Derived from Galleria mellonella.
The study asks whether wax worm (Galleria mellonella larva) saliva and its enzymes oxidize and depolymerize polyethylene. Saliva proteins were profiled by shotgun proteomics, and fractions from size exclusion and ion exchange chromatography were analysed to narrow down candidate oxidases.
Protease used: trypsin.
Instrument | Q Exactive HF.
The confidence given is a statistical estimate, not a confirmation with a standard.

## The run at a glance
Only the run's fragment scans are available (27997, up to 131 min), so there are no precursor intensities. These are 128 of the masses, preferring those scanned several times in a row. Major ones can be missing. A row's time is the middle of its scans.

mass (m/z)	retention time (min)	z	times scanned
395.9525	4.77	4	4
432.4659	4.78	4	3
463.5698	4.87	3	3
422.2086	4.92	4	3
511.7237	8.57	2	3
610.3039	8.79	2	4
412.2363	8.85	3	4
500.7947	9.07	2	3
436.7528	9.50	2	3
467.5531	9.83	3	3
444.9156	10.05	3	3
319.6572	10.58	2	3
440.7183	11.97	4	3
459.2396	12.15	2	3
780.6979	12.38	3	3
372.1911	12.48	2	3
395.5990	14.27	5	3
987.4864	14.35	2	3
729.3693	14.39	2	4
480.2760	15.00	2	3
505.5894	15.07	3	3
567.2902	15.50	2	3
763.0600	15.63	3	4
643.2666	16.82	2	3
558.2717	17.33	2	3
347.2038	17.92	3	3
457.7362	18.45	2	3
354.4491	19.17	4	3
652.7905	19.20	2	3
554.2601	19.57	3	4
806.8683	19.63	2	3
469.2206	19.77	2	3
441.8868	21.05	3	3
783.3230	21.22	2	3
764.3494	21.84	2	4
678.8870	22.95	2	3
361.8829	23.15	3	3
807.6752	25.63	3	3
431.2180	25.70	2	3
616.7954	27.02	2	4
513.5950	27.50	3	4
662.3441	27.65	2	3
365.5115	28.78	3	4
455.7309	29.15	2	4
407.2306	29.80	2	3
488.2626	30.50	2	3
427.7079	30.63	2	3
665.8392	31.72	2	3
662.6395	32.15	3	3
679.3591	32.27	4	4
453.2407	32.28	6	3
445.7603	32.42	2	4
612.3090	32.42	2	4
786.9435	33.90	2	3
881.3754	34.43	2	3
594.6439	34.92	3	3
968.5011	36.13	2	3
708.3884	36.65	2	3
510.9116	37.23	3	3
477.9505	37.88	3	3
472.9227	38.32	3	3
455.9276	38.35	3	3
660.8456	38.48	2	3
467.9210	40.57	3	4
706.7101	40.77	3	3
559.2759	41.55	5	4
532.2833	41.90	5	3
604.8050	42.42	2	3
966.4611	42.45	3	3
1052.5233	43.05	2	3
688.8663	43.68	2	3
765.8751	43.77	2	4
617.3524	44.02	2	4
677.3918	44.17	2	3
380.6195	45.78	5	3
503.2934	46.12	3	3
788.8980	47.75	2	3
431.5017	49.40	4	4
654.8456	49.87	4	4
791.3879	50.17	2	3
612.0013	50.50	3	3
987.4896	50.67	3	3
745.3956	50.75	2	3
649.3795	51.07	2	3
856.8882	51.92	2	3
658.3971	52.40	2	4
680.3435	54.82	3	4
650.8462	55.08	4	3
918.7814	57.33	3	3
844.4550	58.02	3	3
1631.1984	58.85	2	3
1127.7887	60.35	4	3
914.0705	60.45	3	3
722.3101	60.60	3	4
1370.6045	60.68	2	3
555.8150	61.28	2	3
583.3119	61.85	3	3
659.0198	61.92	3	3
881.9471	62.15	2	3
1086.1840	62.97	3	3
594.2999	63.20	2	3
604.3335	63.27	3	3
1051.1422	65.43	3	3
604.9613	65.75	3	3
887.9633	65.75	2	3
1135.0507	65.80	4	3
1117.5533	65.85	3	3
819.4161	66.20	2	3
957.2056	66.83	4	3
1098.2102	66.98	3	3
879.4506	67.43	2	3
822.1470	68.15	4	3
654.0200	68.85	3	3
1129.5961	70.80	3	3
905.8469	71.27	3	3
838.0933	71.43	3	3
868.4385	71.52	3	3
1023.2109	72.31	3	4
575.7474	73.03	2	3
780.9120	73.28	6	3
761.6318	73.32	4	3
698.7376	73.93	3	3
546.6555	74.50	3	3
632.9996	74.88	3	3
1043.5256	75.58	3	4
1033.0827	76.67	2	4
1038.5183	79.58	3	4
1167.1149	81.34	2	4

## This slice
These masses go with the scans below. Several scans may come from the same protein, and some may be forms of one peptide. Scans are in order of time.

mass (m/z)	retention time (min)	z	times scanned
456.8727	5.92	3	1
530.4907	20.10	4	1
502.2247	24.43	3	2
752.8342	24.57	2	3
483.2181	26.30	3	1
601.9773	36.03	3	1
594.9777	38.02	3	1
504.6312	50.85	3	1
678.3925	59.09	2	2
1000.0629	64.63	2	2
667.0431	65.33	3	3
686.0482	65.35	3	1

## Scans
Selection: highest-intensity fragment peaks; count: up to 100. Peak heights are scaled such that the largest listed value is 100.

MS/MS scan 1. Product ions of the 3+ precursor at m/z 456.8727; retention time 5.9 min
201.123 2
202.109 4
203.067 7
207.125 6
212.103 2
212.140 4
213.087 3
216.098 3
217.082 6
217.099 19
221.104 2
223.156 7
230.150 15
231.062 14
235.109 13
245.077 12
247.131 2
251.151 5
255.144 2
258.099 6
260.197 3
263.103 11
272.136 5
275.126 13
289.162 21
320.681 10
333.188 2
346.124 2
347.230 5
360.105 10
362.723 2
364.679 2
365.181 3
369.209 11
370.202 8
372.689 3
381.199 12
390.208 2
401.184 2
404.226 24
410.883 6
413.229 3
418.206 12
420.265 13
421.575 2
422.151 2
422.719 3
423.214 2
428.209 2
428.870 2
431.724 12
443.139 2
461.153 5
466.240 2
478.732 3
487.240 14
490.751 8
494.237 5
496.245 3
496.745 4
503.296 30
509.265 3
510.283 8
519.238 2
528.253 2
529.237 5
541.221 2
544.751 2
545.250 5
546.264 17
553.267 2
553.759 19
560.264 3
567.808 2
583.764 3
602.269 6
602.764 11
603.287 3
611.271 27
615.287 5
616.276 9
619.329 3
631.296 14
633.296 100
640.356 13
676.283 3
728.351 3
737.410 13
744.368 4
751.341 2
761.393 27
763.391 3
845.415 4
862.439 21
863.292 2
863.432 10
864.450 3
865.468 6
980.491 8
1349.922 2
Interpreted peaks: 289.162 = y2+ +NR | 418.206 = y3+ +E | 546.264 = y4+ +Q | 633.296 = y5+ +S | 761.393 = y6+ +K | 381.199 = y6++ | 862.439 = y7+ +T | 431.724 = y7++ | 496.245 = y8++ +E | 553.759 = y9++ +D | 611.271 = y10++ +D | 263.103 = b2+ +FD | 272.136 = y2-NH3+ | 528.253 = y4-H2O+ | 529.237 = y4-NH3+ | 615.287 = y5-H2O+ | 616.276 = y5-NH3+ | 744.368 = y6-NH3+ | 372.689 = y6-NH3++ | 845.415 = y7-NH3+ | 422.719 = y7-H2O++ | 423.214 = y7-NH3++ | 487.240 = y8-H2O++ | 544.751 = y9-H2O++ | 545.250 = y9-NH3++ | 602.269 = y10-H2O++ | 602.764 = y10-NH3++ | 235.109 = a2+ | 203.067 = int. DD-CO | 212.140 = int. TK-H2O | 216.098 = int. SQ | 217.082 = int. DE-CO | 230.150 = int. TK | 231.062 = int. DD | 245.077 = int. DE | 346.124 = int. DET | 360.105 = int. DDE | 461.153 = int. DDET | 496.745 = y8++ isotope
Call: FDDETKSQENR, confident
From: Scolexin (SCA, A0A3G1T190)

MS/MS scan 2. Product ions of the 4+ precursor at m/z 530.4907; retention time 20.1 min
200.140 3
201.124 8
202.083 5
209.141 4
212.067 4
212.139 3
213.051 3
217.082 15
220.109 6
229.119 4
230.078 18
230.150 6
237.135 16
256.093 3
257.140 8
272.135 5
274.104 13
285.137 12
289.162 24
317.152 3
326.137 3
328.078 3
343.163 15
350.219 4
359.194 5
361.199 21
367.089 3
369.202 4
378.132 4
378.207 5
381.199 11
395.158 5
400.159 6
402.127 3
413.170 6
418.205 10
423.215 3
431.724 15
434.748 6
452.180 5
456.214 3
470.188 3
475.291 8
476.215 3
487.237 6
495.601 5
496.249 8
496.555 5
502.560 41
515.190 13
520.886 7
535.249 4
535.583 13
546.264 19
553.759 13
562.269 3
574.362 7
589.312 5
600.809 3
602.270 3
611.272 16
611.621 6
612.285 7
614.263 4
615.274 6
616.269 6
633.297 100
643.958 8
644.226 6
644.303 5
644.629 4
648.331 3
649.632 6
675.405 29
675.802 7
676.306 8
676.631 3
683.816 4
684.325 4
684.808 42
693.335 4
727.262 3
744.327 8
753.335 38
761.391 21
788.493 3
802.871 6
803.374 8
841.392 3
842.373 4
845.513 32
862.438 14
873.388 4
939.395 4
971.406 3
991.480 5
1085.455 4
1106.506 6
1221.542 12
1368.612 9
Against scan 1, this peptide measures about 750.34 Da heavier. The peaks in common include that scan's y5+, y6+, y6++, y7+, y7++, y8++, y9++ and y10++.
Interpreted peaks: 289.162 = y2+ +NR | 418.205 = y3+ +E | 546.264 = y4+ +Q | 633.297 = y5+ +S | 317.152 = y5++ | 761.391 = y6+ +K | 381.199 = y6++ | 862.438 = y7+ +T | 431.724 = y7++ | 991.480 = y8+ +E | 496.249 = y8++ | 1106.506 = y9+ +D | 553.759 = y9++ | 1221.542 = y10+ +D | 611.272 = y10++ | 1368.612 = y11+ +F | 684.808 = y11++ | 753.335 = y12++ +H | 502.560 = y12+++ | 802.871 = y13++ +V | 535.583 = y13+++ | 611.621 = y15+++ +DL | 649.632 = y16+++ +N | 402.127 = b4+ | 272.135 = y2-NH3+ | 616.269 = y5-NH3+ | 423.215 = y7-NH3++ | 487.237 = y8-H2O++ | 602.270 = y10-H2O++ | 675.802 = y11-H2O++ | 744.327 = y12-H2O++ | 842.373 = b15-H2O++ | 201.124 = int. DL-CO | 202.083 = int. DN-CO | 209.141 = int. VH-CO | 212.139 = int. TK-H2O | 229.119 = int. DL | 230.078 = int. DN | 230.150 = int. TK | 237.135 = int. VH | 257.140 = int. HF-CO | 285.137 = int. HF | 343.163 = int. NDL | 350.219 = int. LVH | 359.194 = int. ETK | 378.132 = int. FDD | 515.190 = int. HFDD | 676.306 = y11-H2O++ isotope | 803.374 = y13++ isotope
Call: GDNDLVHFDDETKSQENR, confident
From: Scolexin (SCA, A0A3G1T190)

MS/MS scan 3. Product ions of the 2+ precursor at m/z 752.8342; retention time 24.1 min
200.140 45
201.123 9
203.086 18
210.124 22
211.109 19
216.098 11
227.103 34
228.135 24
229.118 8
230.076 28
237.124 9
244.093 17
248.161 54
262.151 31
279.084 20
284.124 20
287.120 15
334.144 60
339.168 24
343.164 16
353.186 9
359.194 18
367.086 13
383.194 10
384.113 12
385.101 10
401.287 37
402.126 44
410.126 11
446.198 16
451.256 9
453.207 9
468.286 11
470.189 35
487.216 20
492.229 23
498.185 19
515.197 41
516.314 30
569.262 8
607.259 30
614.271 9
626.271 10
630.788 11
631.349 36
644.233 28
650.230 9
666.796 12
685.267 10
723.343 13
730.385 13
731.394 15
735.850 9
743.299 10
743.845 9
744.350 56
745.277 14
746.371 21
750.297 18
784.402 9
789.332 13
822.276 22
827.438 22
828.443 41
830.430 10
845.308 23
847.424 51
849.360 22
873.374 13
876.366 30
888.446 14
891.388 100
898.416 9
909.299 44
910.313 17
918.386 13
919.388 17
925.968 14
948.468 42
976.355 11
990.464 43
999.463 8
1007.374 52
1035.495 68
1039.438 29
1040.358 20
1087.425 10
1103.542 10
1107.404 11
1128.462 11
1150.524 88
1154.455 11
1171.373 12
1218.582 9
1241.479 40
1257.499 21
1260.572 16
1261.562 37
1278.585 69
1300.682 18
Against scan 2, this peptide measures about 614.28 Da lighter. The peaks in common include that scan's b4+. Moved by the same mass, divided by the ion's charge: that scan's y7+ to 248.161 (y2+ here), y9+ to 492.229 (y4+ here), y10+ to 607.259 (y5+ here), y12++ to 446.198 (y7++ here).
Interpreted peaks: 248.161 = y2+ +TK | 492.229 = y4+ +DE | 607.259 = y5+ +D | 891.388 = y7+ +HF | 446.198 = y7++ | 990.464 = y8+ +V | 1103.542 = y9+ +L | 1218.582 = y10+ +D | 666.796 = y11++ +N | 402.126 = b4+ | 614.271 = b6+ +LV | 898.416 = b8+ +HF | 1128.462 = b10+ +DD | 1257.499 = b11+ +E | 359.194 = y3-H2O+ | 873.374 = y7-H2O+ | 487.216 = y8-NH3++ | 384.113 = b4-H2O+ | 385.101 = b4-NH3+ | 498.185 = b5-NH3+ | 343.164 = int. NDL
Call: GDNDLVHFDDETK, confident
From: Scolexin (SCA, A0A3G1T190)

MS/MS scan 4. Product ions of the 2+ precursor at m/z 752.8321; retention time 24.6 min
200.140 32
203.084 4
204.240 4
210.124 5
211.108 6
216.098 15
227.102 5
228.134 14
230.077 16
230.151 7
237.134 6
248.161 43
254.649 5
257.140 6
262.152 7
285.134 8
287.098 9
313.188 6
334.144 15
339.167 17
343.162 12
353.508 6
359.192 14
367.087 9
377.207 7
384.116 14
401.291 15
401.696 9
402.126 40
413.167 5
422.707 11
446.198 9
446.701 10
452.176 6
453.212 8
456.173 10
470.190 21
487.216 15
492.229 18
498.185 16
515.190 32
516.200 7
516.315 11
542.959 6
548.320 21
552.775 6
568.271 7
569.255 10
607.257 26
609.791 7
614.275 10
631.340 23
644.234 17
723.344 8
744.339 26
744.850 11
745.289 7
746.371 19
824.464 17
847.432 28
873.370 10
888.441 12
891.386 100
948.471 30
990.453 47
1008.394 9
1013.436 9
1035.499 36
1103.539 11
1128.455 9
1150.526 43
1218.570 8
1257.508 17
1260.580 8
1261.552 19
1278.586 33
Same precursor as scan 3. The peaks in common include that scan's y2+, y4+, y5+, y7+, y7++, y8+, y9+ and y10+.
Interpreted peaks: 248.161 = y2+ +TK | 377.207 = y3+ +E | 492.229 = y4+ +D | 607.257 = y5+ +D | 891.386 = y7+ +HF | 446.198 = y7++ | 990.453 = y8+ +V | 1103.539 = y9+ +L | 1218.570 = y10+ +D | 609.791 = y10++ | 287.098 = b3+ +GDN | 402.126 = b4+ +D | 614.275 = b6+ +LV | 1013.436 = b9+ +HFD | 1128.455 = b10+ +D | 1257.508 = b11+ +E | 230.151 = y2-H2O+ | 359.192 = y3-H2O+ | 873.370 = y7-H2O+ | 487.216 = y8-NH3++ | 384.116 = b4-H2O+ | 498.185 = b5-NH3+ | 343.162 = int. NDL | 515.190 = int. HFDD | 446.701 = y7++ isotope
Call: GDNDLVHFDDETK, confident
From: Scolexin (SCA, A0A3G1T190)

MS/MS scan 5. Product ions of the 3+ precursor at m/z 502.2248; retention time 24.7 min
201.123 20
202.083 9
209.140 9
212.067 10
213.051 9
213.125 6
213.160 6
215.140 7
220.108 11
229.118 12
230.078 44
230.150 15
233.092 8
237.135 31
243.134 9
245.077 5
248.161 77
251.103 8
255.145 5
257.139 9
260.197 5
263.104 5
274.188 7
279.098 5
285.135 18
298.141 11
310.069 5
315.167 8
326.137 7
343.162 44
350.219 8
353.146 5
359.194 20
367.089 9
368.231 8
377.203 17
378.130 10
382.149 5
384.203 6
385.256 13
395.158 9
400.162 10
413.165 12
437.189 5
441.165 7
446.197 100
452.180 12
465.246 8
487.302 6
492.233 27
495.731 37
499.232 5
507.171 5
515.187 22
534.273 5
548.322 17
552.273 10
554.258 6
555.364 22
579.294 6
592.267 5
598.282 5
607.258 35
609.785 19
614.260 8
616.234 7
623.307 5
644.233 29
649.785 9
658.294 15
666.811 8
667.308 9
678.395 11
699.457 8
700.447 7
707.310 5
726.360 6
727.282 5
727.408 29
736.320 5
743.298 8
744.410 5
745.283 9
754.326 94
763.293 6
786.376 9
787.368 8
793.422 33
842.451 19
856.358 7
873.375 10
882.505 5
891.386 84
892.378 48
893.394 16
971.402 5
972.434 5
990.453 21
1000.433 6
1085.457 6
The same neutral mass as scan 3, at another charge. Recurring here: that scan's y2+, y4+, y5+, y7+, y7++, y8+ and y11++.
Interpreted peaks: 248.161 = y2+ +TK | 377.203 = y3+ +E | 492.233 = y4+ +D | 607.258 = y5+ +D | 754.326 = y6+ +F | 891.386 = y7+ +H | 446.197 = y7++ | 990.453 = y8+ +V | 495.731 = y8++ | 552.273 = y9++ +L | 609.785 = y10++ +D | 666.811 = y11++ +N | 230.150 = y2-H2O+ | 359.194 = y3-H2O+ | 736.320 = y6-H2O+ | 873.375 = y7-H2O+ | 437.189 = y7-H2O++ | 658.294 = y11-NH3++ | 201.123 = int. DL-CO | 202.083 = int. DN-CO | 209.140 = int. VH-CO | 213.160 = int. LV | 229.118 = int. DL | 230.078 = int. DN | 237.135 = int. VH | 245.077 = int. DE | 257.139 = int. HF-CO | 263.104 = int. FD | 285.135 = int. HF | 343.162 = int. NDL | 350.219 = int. LVH | 378.130 = int. FDD | 384.203 = int. VHF | 400.162 = int. HFD | 465.246 = int. DLVH | 499.232 = int. VHFD | 507.171 = int. FDDE | 515.187 = int. HFDD | 667.308 = y11++ isotope
Call: GDNDLVHFDDETK, confident
From: Scolexin (SCA, A0A3G1T190)

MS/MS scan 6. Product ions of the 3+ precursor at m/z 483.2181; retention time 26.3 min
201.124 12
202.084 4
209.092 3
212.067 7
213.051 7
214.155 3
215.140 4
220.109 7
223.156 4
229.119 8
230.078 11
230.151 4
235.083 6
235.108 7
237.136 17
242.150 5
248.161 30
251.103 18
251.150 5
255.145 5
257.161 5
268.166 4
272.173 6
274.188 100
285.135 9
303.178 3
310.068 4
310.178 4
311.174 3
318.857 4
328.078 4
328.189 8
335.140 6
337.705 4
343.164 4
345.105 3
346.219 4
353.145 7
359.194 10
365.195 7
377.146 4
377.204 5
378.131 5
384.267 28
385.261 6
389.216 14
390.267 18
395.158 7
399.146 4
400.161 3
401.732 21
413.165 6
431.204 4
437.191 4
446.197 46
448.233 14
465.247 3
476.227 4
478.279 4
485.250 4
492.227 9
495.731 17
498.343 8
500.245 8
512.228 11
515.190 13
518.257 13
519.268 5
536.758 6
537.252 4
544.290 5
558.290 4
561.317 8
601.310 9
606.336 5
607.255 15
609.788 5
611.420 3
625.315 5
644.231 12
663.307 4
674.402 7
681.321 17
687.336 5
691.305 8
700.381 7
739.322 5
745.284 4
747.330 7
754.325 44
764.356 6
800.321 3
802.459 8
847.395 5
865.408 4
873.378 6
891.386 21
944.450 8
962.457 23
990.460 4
Compared with scan 4, the neutral mass is about 57.02 Da lighter. Shared peaks include scan 4's y2+, y3+, y4+, y5+, y7+, y7++, y8+ and y10++. Shifted by that mass: scan 4's b3+ to 230.078 (b2+ here), b4+ to 345.105 (b3+ here).
Interpreted peaks: 248.161 = y2+ +TK | 377.204 = y3+ +E | 492.227 = y4+ +D | 607.255 = y5+ +D | 754.325 = y6+ +F | 891.386 = y7+ +H | 446.197 = y7++ | 990.460 = y8+ +V | 495.731 = y8++ | 609.788 = y10++ +DL | 230.078 = b2+ +DN | 345.105 = b3+ +D | 230.151 = y2-H2O+ | 359.194 = y3-H2O+ | 873.378 = y7-H2O+ | 437.191 = y7-H2O++ | 212.067 = b2-H2O+ | 213.051 = b2-NH3+ | 328.078 = b3-NH3+ | 202.084 = a2+ | 328.189 = int. DLV | 343.164 = int. NDL | 378.131 = int. FDD | 400.161 = int. HFD | 465.247 = int. DLVH | 515.190 = int. HFDD
Call: DNDLVHFDDETK, confident
From: Scolexin (SCA, A0A3G1T190)

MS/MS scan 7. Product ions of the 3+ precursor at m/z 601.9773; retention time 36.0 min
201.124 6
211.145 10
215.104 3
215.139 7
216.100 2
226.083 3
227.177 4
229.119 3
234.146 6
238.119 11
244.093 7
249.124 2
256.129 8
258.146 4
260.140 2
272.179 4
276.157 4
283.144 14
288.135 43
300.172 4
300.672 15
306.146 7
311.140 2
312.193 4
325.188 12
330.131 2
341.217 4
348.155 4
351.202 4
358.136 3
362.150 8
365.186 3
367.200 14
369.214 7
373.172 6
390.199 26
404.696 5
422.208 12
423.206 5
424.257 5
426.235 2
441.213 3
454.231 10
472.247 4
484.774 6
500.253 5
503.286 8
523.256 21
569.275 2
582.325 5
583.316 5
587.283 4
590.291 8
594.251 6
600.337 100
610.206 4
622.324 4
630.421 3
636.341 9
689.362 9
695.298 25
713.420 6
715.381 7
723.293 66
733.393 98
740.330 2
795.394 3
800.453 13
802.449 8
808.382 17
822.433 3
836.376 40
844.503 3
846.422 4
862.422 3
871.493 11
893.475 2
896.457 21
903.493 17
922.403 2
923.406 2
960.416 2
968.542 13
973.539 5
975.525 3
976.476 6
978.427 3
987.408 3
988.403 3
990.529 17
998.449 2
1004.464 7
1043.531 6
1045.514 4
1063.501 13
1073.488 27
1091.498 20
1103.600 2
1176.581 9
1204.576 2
Interpreted peaks: 276.157 = y2+ +EK | 390.199 = y3+ +N | 503.286 = y4+ +I | 600.337 = y5+ +P | 300.672 = y5++ | 713.420 = y6+ +I | 800.453 = y7+ +S | 871.493 = y8+ +A | 968.542 = y9+ +P | 484.774 = y9++ | 795.394 = y14++ | 215.139 = b2+ +LT | 594.251 = b5+ +E[Cation:Na]NN | 723.293 = b6+ +E | 836.376 = b7+ +I | 1004.464 = b9+ +PA | 1091.498 = b10+ +S | 1204.576 = b11+ +I | 258.146 = y2-H2O+ | 373.172 = y3-NH3+ | 582.325 = y5-H2O+ | 348.155 = b3-H2O+ | 1073.488 = b10-H2O+ | 695.298 = a6+ | 808.382 = a7+ | 976.476 = a9+ | 1063.501 = a10+ | 1176.581 = a11+ | 238.119 = int. PAS-H2O | 256.129 = int. PAS | 325.188 = int. PIN | 358.136 = int. NNE | 369.214 = int. IPAS | 454.231 = int. NEIP
Call: LTENNEIPASIPINEK, carrying a sodium ion in place of a proton (+21.982 Da) at an undetermined site, probable
From: Scolexin (SCA, A0A3G1T190)

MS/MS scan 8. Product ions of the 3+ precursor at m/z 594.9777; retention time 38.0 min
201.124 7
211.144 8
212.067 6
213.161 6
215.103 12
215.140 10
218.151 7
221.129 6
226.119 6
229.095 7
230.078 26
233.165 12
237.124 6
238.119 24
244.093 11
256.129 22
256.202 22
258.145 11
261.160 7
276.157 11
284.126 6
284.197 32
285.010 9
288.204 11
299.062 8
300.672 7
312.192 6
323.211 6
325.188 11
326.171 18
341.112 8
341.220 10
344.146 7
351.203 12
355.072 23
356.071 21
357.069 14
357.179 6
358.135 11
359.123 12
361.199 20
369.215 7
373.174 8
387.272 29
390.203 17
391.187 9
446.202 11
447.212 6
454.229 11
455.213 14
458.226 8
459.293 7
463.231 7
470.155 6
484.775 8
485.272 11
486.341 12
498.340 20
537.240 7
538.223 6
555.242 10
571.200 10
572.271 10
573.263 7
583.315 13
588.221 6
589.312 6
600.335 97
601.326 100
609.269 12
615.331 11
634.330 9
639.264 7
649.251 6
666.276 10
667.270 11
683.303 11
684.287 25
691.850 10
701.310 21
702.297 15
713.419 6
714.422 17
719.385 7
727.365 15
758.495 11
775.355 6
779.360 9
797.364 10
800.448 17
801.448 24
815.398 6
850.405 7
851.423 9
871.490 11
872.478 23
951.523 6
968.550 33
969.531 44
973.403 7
Compared with scan 7, this peptide measures about 21.00 Da lighter. The peaks in common include scan 7's y3+, y5+, y5++, y6+, y7+, y8+, y9+ and y9++. Shifted by that mass: that scan's b6+ to 702.297.
Interpreted peaks: 276.157 = y2+ +EK | 390.203 = y3+ +N | 600.335 = y5+ +PI | 300.672 = y5++ | 713.419 = y6+ +I | 800.448 = y7+ +S | 871.490 = y8+ +A | 968.550 = y9+ +P | 484.775 = y9++ | 215.140 = b2+ +LT | 458.226 = b4+ +EN | 702.297 = b6+ +N[Deamidated]E | 258.145 = y2-H2O+ | 373.174 = y3-NH3+ | 485.272 = y4-H2O+ | 583.315 = y5-NH3+ | 951.523 = y9-NH3+ | 326.171 = b3-H2O+ | 555.242 = b5-H2O+ | 684.287 = b6-H2O+ | 797.364 = b7-H2O+ | 238.119 = int. PAS-H2O | 256.129 = int. PAS | 325.188 = int. PIN | 341.112 = int. ENN[Deamidated]-H2O | 357.179 = int. INE | 359.123 = int. ENN[Deamidated] | 369.215 = int. IPAS | 454.229 = int. PINE | 455.213 = int. N[Deamidated]EIP
Call: LTENN[Deamidated]EIPASIPINEK, possible; or LTENNEIPASIPINEK with an M+1 precursor, unlikely; or LTENNEIPASIPIN[Deamidated]EK, unlikely; or LTEN[Deamidated]NEIPASIPINEK, unlikely
From: Scolexin (SCA, A0A3G1T190)

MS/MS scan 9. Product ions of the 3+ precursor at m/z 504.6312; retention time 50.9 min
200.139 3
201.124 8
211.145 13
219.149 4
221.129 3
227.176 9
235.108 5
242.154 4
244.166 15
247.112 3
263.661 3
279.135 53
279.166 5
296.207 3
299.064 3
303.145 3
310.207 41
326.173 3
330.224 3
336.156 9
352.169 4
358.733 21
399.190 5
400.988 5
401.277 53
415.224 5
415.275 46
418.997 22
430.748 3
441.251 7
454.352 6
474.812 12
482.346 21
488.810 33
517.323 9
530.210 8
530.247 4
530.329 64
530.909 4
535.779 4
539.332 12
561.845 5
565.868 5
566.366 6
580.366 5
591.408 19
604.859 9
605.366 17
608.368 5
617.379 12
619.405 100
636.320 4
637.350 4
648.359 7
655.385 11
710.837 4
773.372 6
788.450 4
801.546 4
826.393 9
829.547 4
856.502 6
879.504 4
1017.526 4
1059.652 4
Interpreted peaks: 279.135 = y2+ +PY | 336.156 = y3+ +G | 482.346 = b4+ | 619.405 = b5+ +H | 310.207 = b5++ | 358.733 = b6++ +P | 829.547 = b7+ +L | 415.275 = b7++ | 488.810 = b8++ +F | 539.332 = b9++ +T | 617.379 = b11++ +VG | 1059.652 = b9-H2O+ | 530.329 = b9-H2O++ | 608.368 = b11-H2O++ | 454.352 = a4+ | 591.408 = a5+ | 801.546 = a7+ | 201.124 = int. TV | 211.145 = int. PL
Call: RLVIHPLFTVGPY, confident
From: a variant or close relative of Scolexin (SCA, A0A3G1T190)

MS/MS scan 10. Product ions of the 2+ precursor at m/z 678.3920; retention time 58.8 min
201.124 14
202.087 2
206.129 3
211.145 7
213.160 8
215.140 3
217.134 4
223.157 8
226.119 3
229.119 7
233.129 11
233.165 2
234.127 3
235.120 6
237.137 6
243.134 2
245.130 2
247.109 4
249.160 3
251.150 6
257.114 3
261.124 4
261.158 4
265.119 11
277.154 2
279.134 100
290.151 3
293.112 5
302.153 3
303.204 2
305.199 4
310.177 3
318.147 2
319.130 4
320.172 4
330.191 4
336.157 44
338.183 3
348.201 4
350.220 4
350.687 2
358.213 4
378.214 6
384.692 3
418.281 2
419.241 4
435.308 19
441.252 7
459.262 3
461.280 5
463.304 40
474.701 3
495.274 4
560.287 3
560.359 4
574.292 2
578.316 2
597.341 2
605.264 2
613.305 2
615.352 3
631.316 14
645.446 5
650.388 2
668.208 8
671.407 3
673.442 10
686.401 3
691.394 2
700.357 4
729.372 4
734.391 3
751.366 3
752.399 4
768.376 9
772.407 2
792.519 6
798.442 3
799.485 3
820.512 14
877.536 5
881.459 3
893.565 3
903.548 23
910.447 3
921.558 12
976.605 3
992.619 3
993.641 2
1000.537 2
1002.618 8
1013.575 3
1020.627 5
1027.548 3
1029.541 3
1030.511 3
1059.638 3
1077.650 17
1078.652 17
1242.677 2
Compared with scan 9, the neutral mass is about 156.10 Da lighter. Shared peaks include that scan's y2+ and y3+. Moved by the same mass, divided by the ion's charge: scan 9's b5+ to 463.304 (b4+ here), b7+ to 673.442 (b6+ here), b9++ to 461.280 (b8++ here).
Interpreted peaks: 279.134 = y2+ +PY | 336.157 = y3+ +G | 213.160 = b2+ +LV | 463.304 = b4+ +IH | 560.359 = b5+ +P | 673.442 = b6+ +L | 820.512 = b7+ +F | 921.558 = b8+ +T | 461.280 = b8++ | 1020.627 = b9+ +V | 1077.650 = b10+ +G | 261.124 = y2-H2O+ | 318.147 = y3-H2O+ | 903.548 = b8-H2O+ | 1002.618 = b9-H2O+ | 1059.638 = b10-H2O+ | 435.308 = a4+ | 645.446 = a6+ | 792.519 = a7+ | 893.565 = a8+ | 201.124 = int. TV | 211.145 = int. PL | 223.157 = int. IH-CO | 235.120 = int. HP | 251.150 = int. IH | 348.201 = int. IHP | 350.220 = int. VIH | 358.213 = int. PLF | 459.262 = int. PLFT | 495.274 = int. HPLF | 615.352 = int. PLFTVG | 1078.652 = b10+ isotope
Call: LVIHPLFTVGPY, confident
From: a variant or close relative of Scolexin (SCA, A0A3G1T190)

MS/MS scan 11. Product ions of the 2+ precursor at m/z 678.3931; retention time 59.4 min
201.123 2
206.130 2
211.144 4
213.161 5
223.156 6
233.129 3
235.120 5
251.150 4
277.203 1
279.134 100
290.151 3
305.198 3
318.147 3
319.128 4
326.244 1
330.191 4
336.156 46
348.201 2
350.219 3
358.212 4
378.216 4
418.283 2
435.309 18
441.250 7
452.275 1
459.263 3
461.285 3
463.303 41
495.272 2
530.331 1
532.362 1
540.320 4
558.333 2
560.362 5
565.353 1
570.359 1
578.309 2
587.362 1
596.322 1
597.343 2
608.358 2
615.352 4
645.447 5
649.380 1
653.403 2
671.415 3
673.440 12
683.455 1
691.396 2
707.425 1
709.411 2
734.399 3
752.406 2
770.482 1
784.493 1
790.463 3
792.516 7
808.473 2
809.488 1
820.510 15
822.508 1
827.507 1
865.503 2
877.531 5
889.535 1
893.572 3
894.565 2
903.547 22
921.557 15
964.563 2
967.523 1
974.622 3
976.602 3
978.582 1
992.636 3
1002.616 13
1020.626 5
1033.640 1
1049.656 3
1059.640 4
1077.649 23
Same precursor as scan 10. Shared peaks include that scan's b6+, b7+, b8+, b8++, b9+, b10+, y2+ and y3+.
Interpreted peaks: 279.134 = y2+ +PY | 336.156 = y3+ +G | 213.161 = b2+ +LV | 326.244 = b3+ +I | 463.303 = b4+ +H | 560.362 = b5+ +P | 673.440 = b6+ +L | 820.510 = b7+ +F | 921.557 = b8+ +T | 461.285 = b8++ | 1020.626 = b9+ +V | 1077.649 = b10+ +G | 318.147 = y3-H2O+ | 903.547 = b8-H2O+ | 452.275 = b8-H2O++ | 1002.616 = b9-H2O+ | 1059.640 = b10-H2O+ | 435.309 = a4+ | 532.362 = a5+ | 645.447 = a6+ | 792.516 = a7+ | 992.636 = a9+ | 1049.656 = a10+ | 201.123 = int. TV | 211.144 = int. PL | 223.156 = int. IH-CO | 235.120 = int. HP | 251.150 = int. IH | 348.201 = int. IHP | 350.219 = int. VIH | 358.212 = int. PLF | 459.263 = int. PLFT | 495.272 = int. HPLF | 558.333 = int. PLFTV | 615.352 = int. PLFTVG
Call: LVIHPLFTVGPY, confident
From: a variant or close relative of Scolexin (SCA, A0A3G1T190)

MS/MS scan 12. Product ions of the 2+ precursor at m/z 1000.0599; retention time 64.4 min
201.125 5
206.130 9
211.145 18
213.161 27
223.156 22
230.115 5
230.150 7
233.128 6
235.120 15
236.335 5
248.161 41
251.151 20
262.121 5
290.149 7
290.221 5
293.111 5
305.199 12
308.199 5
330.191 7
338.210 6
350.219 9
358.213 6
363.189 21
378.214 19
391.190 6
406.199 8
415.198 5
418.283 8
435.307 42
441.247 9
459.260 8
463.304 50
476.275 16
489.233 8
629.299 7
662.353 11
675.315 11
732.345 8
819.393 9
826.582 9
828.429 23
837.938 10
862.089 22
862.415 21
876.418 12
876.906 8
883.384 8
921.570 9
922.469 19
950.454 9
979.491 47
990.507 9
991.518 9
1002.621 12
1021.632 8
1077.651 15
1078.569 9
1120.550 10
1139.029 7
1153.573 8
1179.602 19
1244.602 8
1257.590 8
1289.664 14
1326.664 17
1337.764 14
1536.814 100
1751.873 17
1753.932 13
Against scan 11, this peptide measures about 643.33 Da heavier. The peaks in common include that scan's b2+, b4+ and b10+. Shifted by that mass: scan 11's y2+ to 922.469 (y7+ here), y3+ to 979.491 (y8+ here).
Interpreted peaks: 248.161 = y2+ +TK | 363.189 = y3+ +D | 476.275 = y4+ +L | 662.353 = y5+ +W | 922.469 = y7+ +PY | 979.491 = y8+ +G | 1078.569 = y9+ +V | 1179.602 = y10+ +T | 1326.664 = y11+ +F | 1536.814 = y13+ +PL | 213.161 = b2+ +LV | 463.304 = b4+ +IH | 1077.651 = b10+ | 1337.764 = b12+ +PY | 230.150 = y2-H2O+ | 828.429 = y14-H2O++ | 1002.621 = b9-H2O+ | 435.307 = a4+ | 201.125 = int. TV | 211.145 = int. PL | 223.156 = int. IH-CO | 235.120 = int. HP | 251.151 = int. IH | 350.219 = int. VIH | 358.213 = int. PLF | 415.198 = int. WLD | 459.260 = int. PLFT | 675.315 = int. PYWLD
Call: LVIHPLFTVGPYWLDTK, confident
From: a variant or close relative of Scolexin (SCA, A0A3G1T190)

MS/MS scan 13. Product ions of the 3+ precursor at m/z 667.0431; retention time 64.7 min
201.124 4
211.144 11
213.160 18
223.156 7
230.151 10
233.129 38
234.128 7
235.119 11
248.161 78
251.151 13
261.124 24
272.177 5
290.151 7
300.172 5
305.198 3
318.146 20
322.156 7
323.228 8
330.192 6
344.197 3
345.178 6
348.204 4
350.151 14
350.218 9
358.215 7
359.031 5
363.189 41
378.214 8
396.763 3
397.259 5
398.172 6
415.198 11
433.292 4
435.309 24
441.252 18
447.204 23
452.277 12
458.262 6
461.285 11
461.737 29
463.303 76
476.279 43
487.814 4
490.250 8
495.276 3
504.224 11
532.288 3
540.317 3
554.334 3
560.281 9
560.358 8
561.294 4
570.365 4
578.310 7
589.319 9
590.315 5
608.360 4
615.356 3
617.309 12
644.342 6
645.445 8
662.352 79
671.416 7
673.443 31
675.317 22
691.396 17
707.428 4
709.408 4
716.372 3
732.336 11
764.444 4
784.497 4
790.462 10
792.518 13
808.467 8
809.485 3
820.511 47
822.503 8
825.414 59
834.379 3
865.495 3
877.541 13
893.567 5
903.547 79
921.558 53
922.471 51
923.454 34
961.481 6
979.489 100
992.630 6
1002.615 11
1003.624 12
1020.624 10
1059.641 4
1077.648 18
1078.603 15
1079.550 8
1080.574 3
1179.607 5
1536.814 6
The same neutral mass as scan 12, in a different charge state and at about the same time. Recurring here: that scan's b10+, y2+, y3+, y5+, y7+, y8+, y10+ and y13+.
Interpreted peaks: 248.161 = y2+ +TK | 363.189 = y3+ +D | 662.352 = y5+ +WL | 825.414 = y6+ +Y | 922.471 = y7+ +P | 461.737 = y7++ | 979.489 = y8+ +G | 490.250 = y8++ | 1179.607 = y10+ +TV | 1536.814 = y13+ +PLF | 213.160 = b2+ +LV | 463.303 = b4+ +IH | 560.358 = b5+ +P | 673.443 = b6+ +L | 820.511 = b7+ +F | 921.558 = b8+ +T | 461.285 = b8++ | 1020.624 = b9+ +V | 1077.648 = b10+ +G | 230.151 = y2-H2O+ | 345.178 = y3-H2O+ | 458.262 = y4-H2O+ | 644.342 = y5-H2O+ | 961.481 = y8-H2O+ | 903.547 = b8-H2O+ | 452.277 = b8-H2O++ | 1002.615 = b9-H2O+ | 1059.641 = b10-H2O+ | 435.309 = a4+ | 645.445 = a6+ | 792.518 = a7+ | 893.567 = a8+ | 992.630 = a9+ | 201.124 = int. TV | 211.144 = int. PL | 223.156 = int. IH-CO | 233.129 = int. PY-CO | 235.119 = int. HP | 251.151 = int. IH | 261.124 = int. PY | 272.177 = int. WL-CO | 300.172 = int. WL | 318.146 = int. GPY | 322.156 = int. YW-CO | 348.204 = int. IHP | 350.151 = int. YW | 350.218 = int. VIH | 358.215 = int. PLF | 415.198 = int. WLD | 447.204 = int. PYW | 495.276 = int. HPLF | 504.224 = int. GPYW | 615.356 = int. PLFTVG | 675.317 = int. PYWLD | 1003.624 = b9-H2O+ isotope
Call: LVIHPLFTVGPYWLDTK, confident
From: a variant or close relative of Scolexin (SCA, A0A3G1T190)

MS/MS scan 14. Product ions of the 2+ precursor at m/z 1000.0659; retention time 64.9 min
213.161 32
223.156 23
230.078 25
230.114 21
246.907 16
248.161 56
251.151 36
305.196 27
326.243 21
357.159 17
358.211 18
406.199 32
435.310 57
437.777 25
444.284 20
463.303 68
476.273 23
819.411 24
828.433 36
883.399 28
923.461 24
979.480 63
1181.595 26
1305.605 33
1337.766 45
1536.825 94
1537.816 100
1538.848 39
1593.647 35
The same neutral mass as scan 13, in a different charge state and at about the same time. Recurring here: that scan's b2+, b4+, y2+, y8+ and y13+.
Interpreted peaks: 248.161 = y2+ +TK | 476.273 = y4+ +LD | 979.480 = y8+ | 1536.825 = y13+ | 213.161 = b2+ +LV | 326.243 = b3+ +I | 463.303 = b4+ +H | 1337.766 = b12+ | 828.433 = y14-H2O++ | 435.310 = a4+ | 223.156 = int. IH-CO | 251.151 = int. IH | 358.211 = int. PLF | 1537.816 = y13+ isotope
Call: LVIHPLFTVGPYWLDTK, probable
From: a variant or close relative of Scolexin (SCA, A0A3G1T190)

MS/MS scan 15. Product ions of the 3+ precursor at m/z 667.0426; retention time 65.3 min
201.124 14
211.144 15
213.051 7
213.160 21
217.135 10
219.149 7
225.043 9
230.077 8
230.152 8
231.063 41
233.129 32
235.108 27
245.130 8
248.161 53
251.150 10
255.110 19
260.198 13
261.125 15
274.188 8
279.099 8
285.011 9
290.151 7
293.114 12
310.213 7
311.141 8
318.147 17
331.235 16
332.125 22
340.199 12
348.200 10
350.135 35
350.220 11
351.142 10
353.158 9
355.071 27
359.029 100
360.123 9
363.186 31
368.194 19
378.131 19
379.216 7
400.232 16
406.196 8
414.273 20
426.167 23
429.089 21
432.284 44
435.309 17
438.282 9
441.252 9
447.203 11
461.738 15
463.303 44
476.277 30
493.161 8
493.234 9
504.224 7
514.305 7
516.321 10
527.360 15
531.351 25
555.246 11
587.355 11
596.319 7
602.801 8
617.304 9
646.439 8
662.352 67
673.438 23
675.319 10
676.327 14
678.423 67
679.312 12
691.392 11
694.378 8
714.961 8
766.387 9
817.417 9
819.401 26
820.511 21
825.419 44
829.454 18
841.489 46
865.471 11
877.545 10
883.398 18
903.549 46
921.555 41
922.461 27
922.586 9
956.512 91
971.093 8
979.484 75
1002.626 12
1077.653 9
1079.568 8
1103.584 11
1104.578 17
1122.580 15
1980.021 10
The same neutral mass as scan 12, at another charge. Recurring here: that scan's b4+, b10+, y2+, y3+, y4+, y5+, y7+ and y8+.
Interpreted peaks: 248.161 = y2+ +TK | 363.186 = y3+ +D | 476.277 = y4+ +L | 662.352 = y5+ +W | 825.419 = y6+ +Y | 922.461 = y7+ +P | 461.738 = y7++ | 979.484 = y8+ +G | 596.319 = y15+++ | 213.160 = b2+ +LV | 463.303 = b4+ +IH | 673.438 = b6+ +PL | 820.511 = b7+ +F | 921.555 = b8+ +T | 1077.653 = b10+ +VG | 230.152 = y2-H2O+ | 903.549 = b8-H2O+ | 1002.626 = b9-H2O+ | 435.309 = a4+ | 318.147 = int. GPY | 350.220 = int. VIH | 447.203 = int. PYW | 504.224 = int. GPYW | 675.319 = int. PYWLD
Call: LVIHPLFTVGPYWLDTK, confident
From: a variant or close relative of Scolexin (SCA, A0A3G1T190)

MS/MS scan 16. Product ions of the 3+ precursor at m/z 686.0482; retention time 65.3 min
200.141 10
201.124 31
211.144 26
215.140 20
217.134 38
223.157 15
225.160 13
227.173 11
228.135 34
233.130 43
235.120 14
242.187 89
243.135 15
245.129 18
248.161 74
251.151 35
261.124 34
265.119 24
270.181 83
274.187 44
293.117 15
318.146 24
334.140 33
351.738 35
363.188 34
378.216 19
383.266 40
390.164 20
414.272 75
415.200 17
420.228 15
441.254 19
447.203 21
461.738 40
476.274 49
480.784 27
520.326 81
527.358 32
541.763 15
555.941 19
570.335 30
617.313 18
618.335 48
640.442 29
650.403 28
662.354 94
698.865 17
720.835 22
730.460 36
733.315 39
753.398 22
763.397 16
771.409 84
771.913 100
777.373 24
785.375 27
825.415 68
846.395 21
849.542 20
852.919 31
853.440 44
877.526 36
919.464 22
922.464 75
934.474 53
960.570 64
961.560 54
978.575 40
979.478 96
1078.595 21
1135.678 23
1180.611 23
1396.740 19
Relative to scan 14, this peptide measures about 57.01 Da heavier. Shared peaks include that scan's y2+, y4+ and y8+.
Interpreted peaks: 248.161 = y2+ +TK | 363.188 = y3+ +D | 476.274 = y4+ +L | 662.354 = y5+ +W | 825.415 = y6+ +Y | 922.464 = y7+ +P | 461.738 = y7++ | 979.478 = y8+ +G | 270.181 = b2+ +[Carbamidomethyl]-LV | 383.266 = b3+ +I | 520.326 = b4+ +H | 730.460 = b6+ +PL | 877.526 = b7+ +F | 978.575 = b8+ +T | 960.570 = b8-H2O+ | 480.784 = b8-H2O++ | 242.187 = a2+ | 318.146 = int. GPY | 415.200 = int. WLD | 447.203 = int. PYW
Call: [Carbamidomethyl]-LVIHPLFTVGPYWLDTK, likely
From: a variant or close relative of Scolexin (SCA, A0A3G1T190), if the peptide is right

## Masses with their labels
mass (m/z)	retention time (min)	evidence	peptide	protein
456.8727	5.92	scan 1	FDDETKSQENR	SCA
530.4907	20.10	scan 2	GDNDLVHFDDETKSQENR	SCA
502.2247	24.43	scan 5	GDNDLVHFDDETK	SCA
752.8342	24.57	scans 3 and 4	GDNDLVHFDDETK	SCA
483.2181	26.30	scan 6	DNDLVHFDDETK	SCA
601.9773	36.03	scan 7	LTENNEIPASIPINEK and a sodium ion in place of a proton (+21.982 Da), position not fixed by the fragments	SCA
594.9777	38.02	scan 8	LTENN[Deamidated]EIPASIPINEK (uncertain)	SCA
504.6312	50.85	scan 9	RLVIHPLFTVGPY	a variant or close relative of SCA
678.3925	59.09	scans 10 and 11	LVIHPLFTVGPY	a variant or close relative of SCA
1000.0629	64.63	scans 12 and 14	LVIHPLFTVGPYWLDTK	a variant or close relative of SCA
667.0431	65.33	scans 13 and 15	LVIHPLFTVGPYWLDTK	a variant or close relative of SCA
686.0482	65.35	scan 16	[Carbamidomethyl]-LVIHPLFTVGPYWLDTK (uncertain)	a variant or close relative of SCA, if the peptide is right

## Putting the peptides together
- Scans 1, 2, 3, 4, 5, 6, 7, 8, 9, 10, 11, 12, 13, 14 and 15: 8 peptides of Scolexin (SCA, A0A3G1T190) or of its close relatives. Scan 16 may belong here too.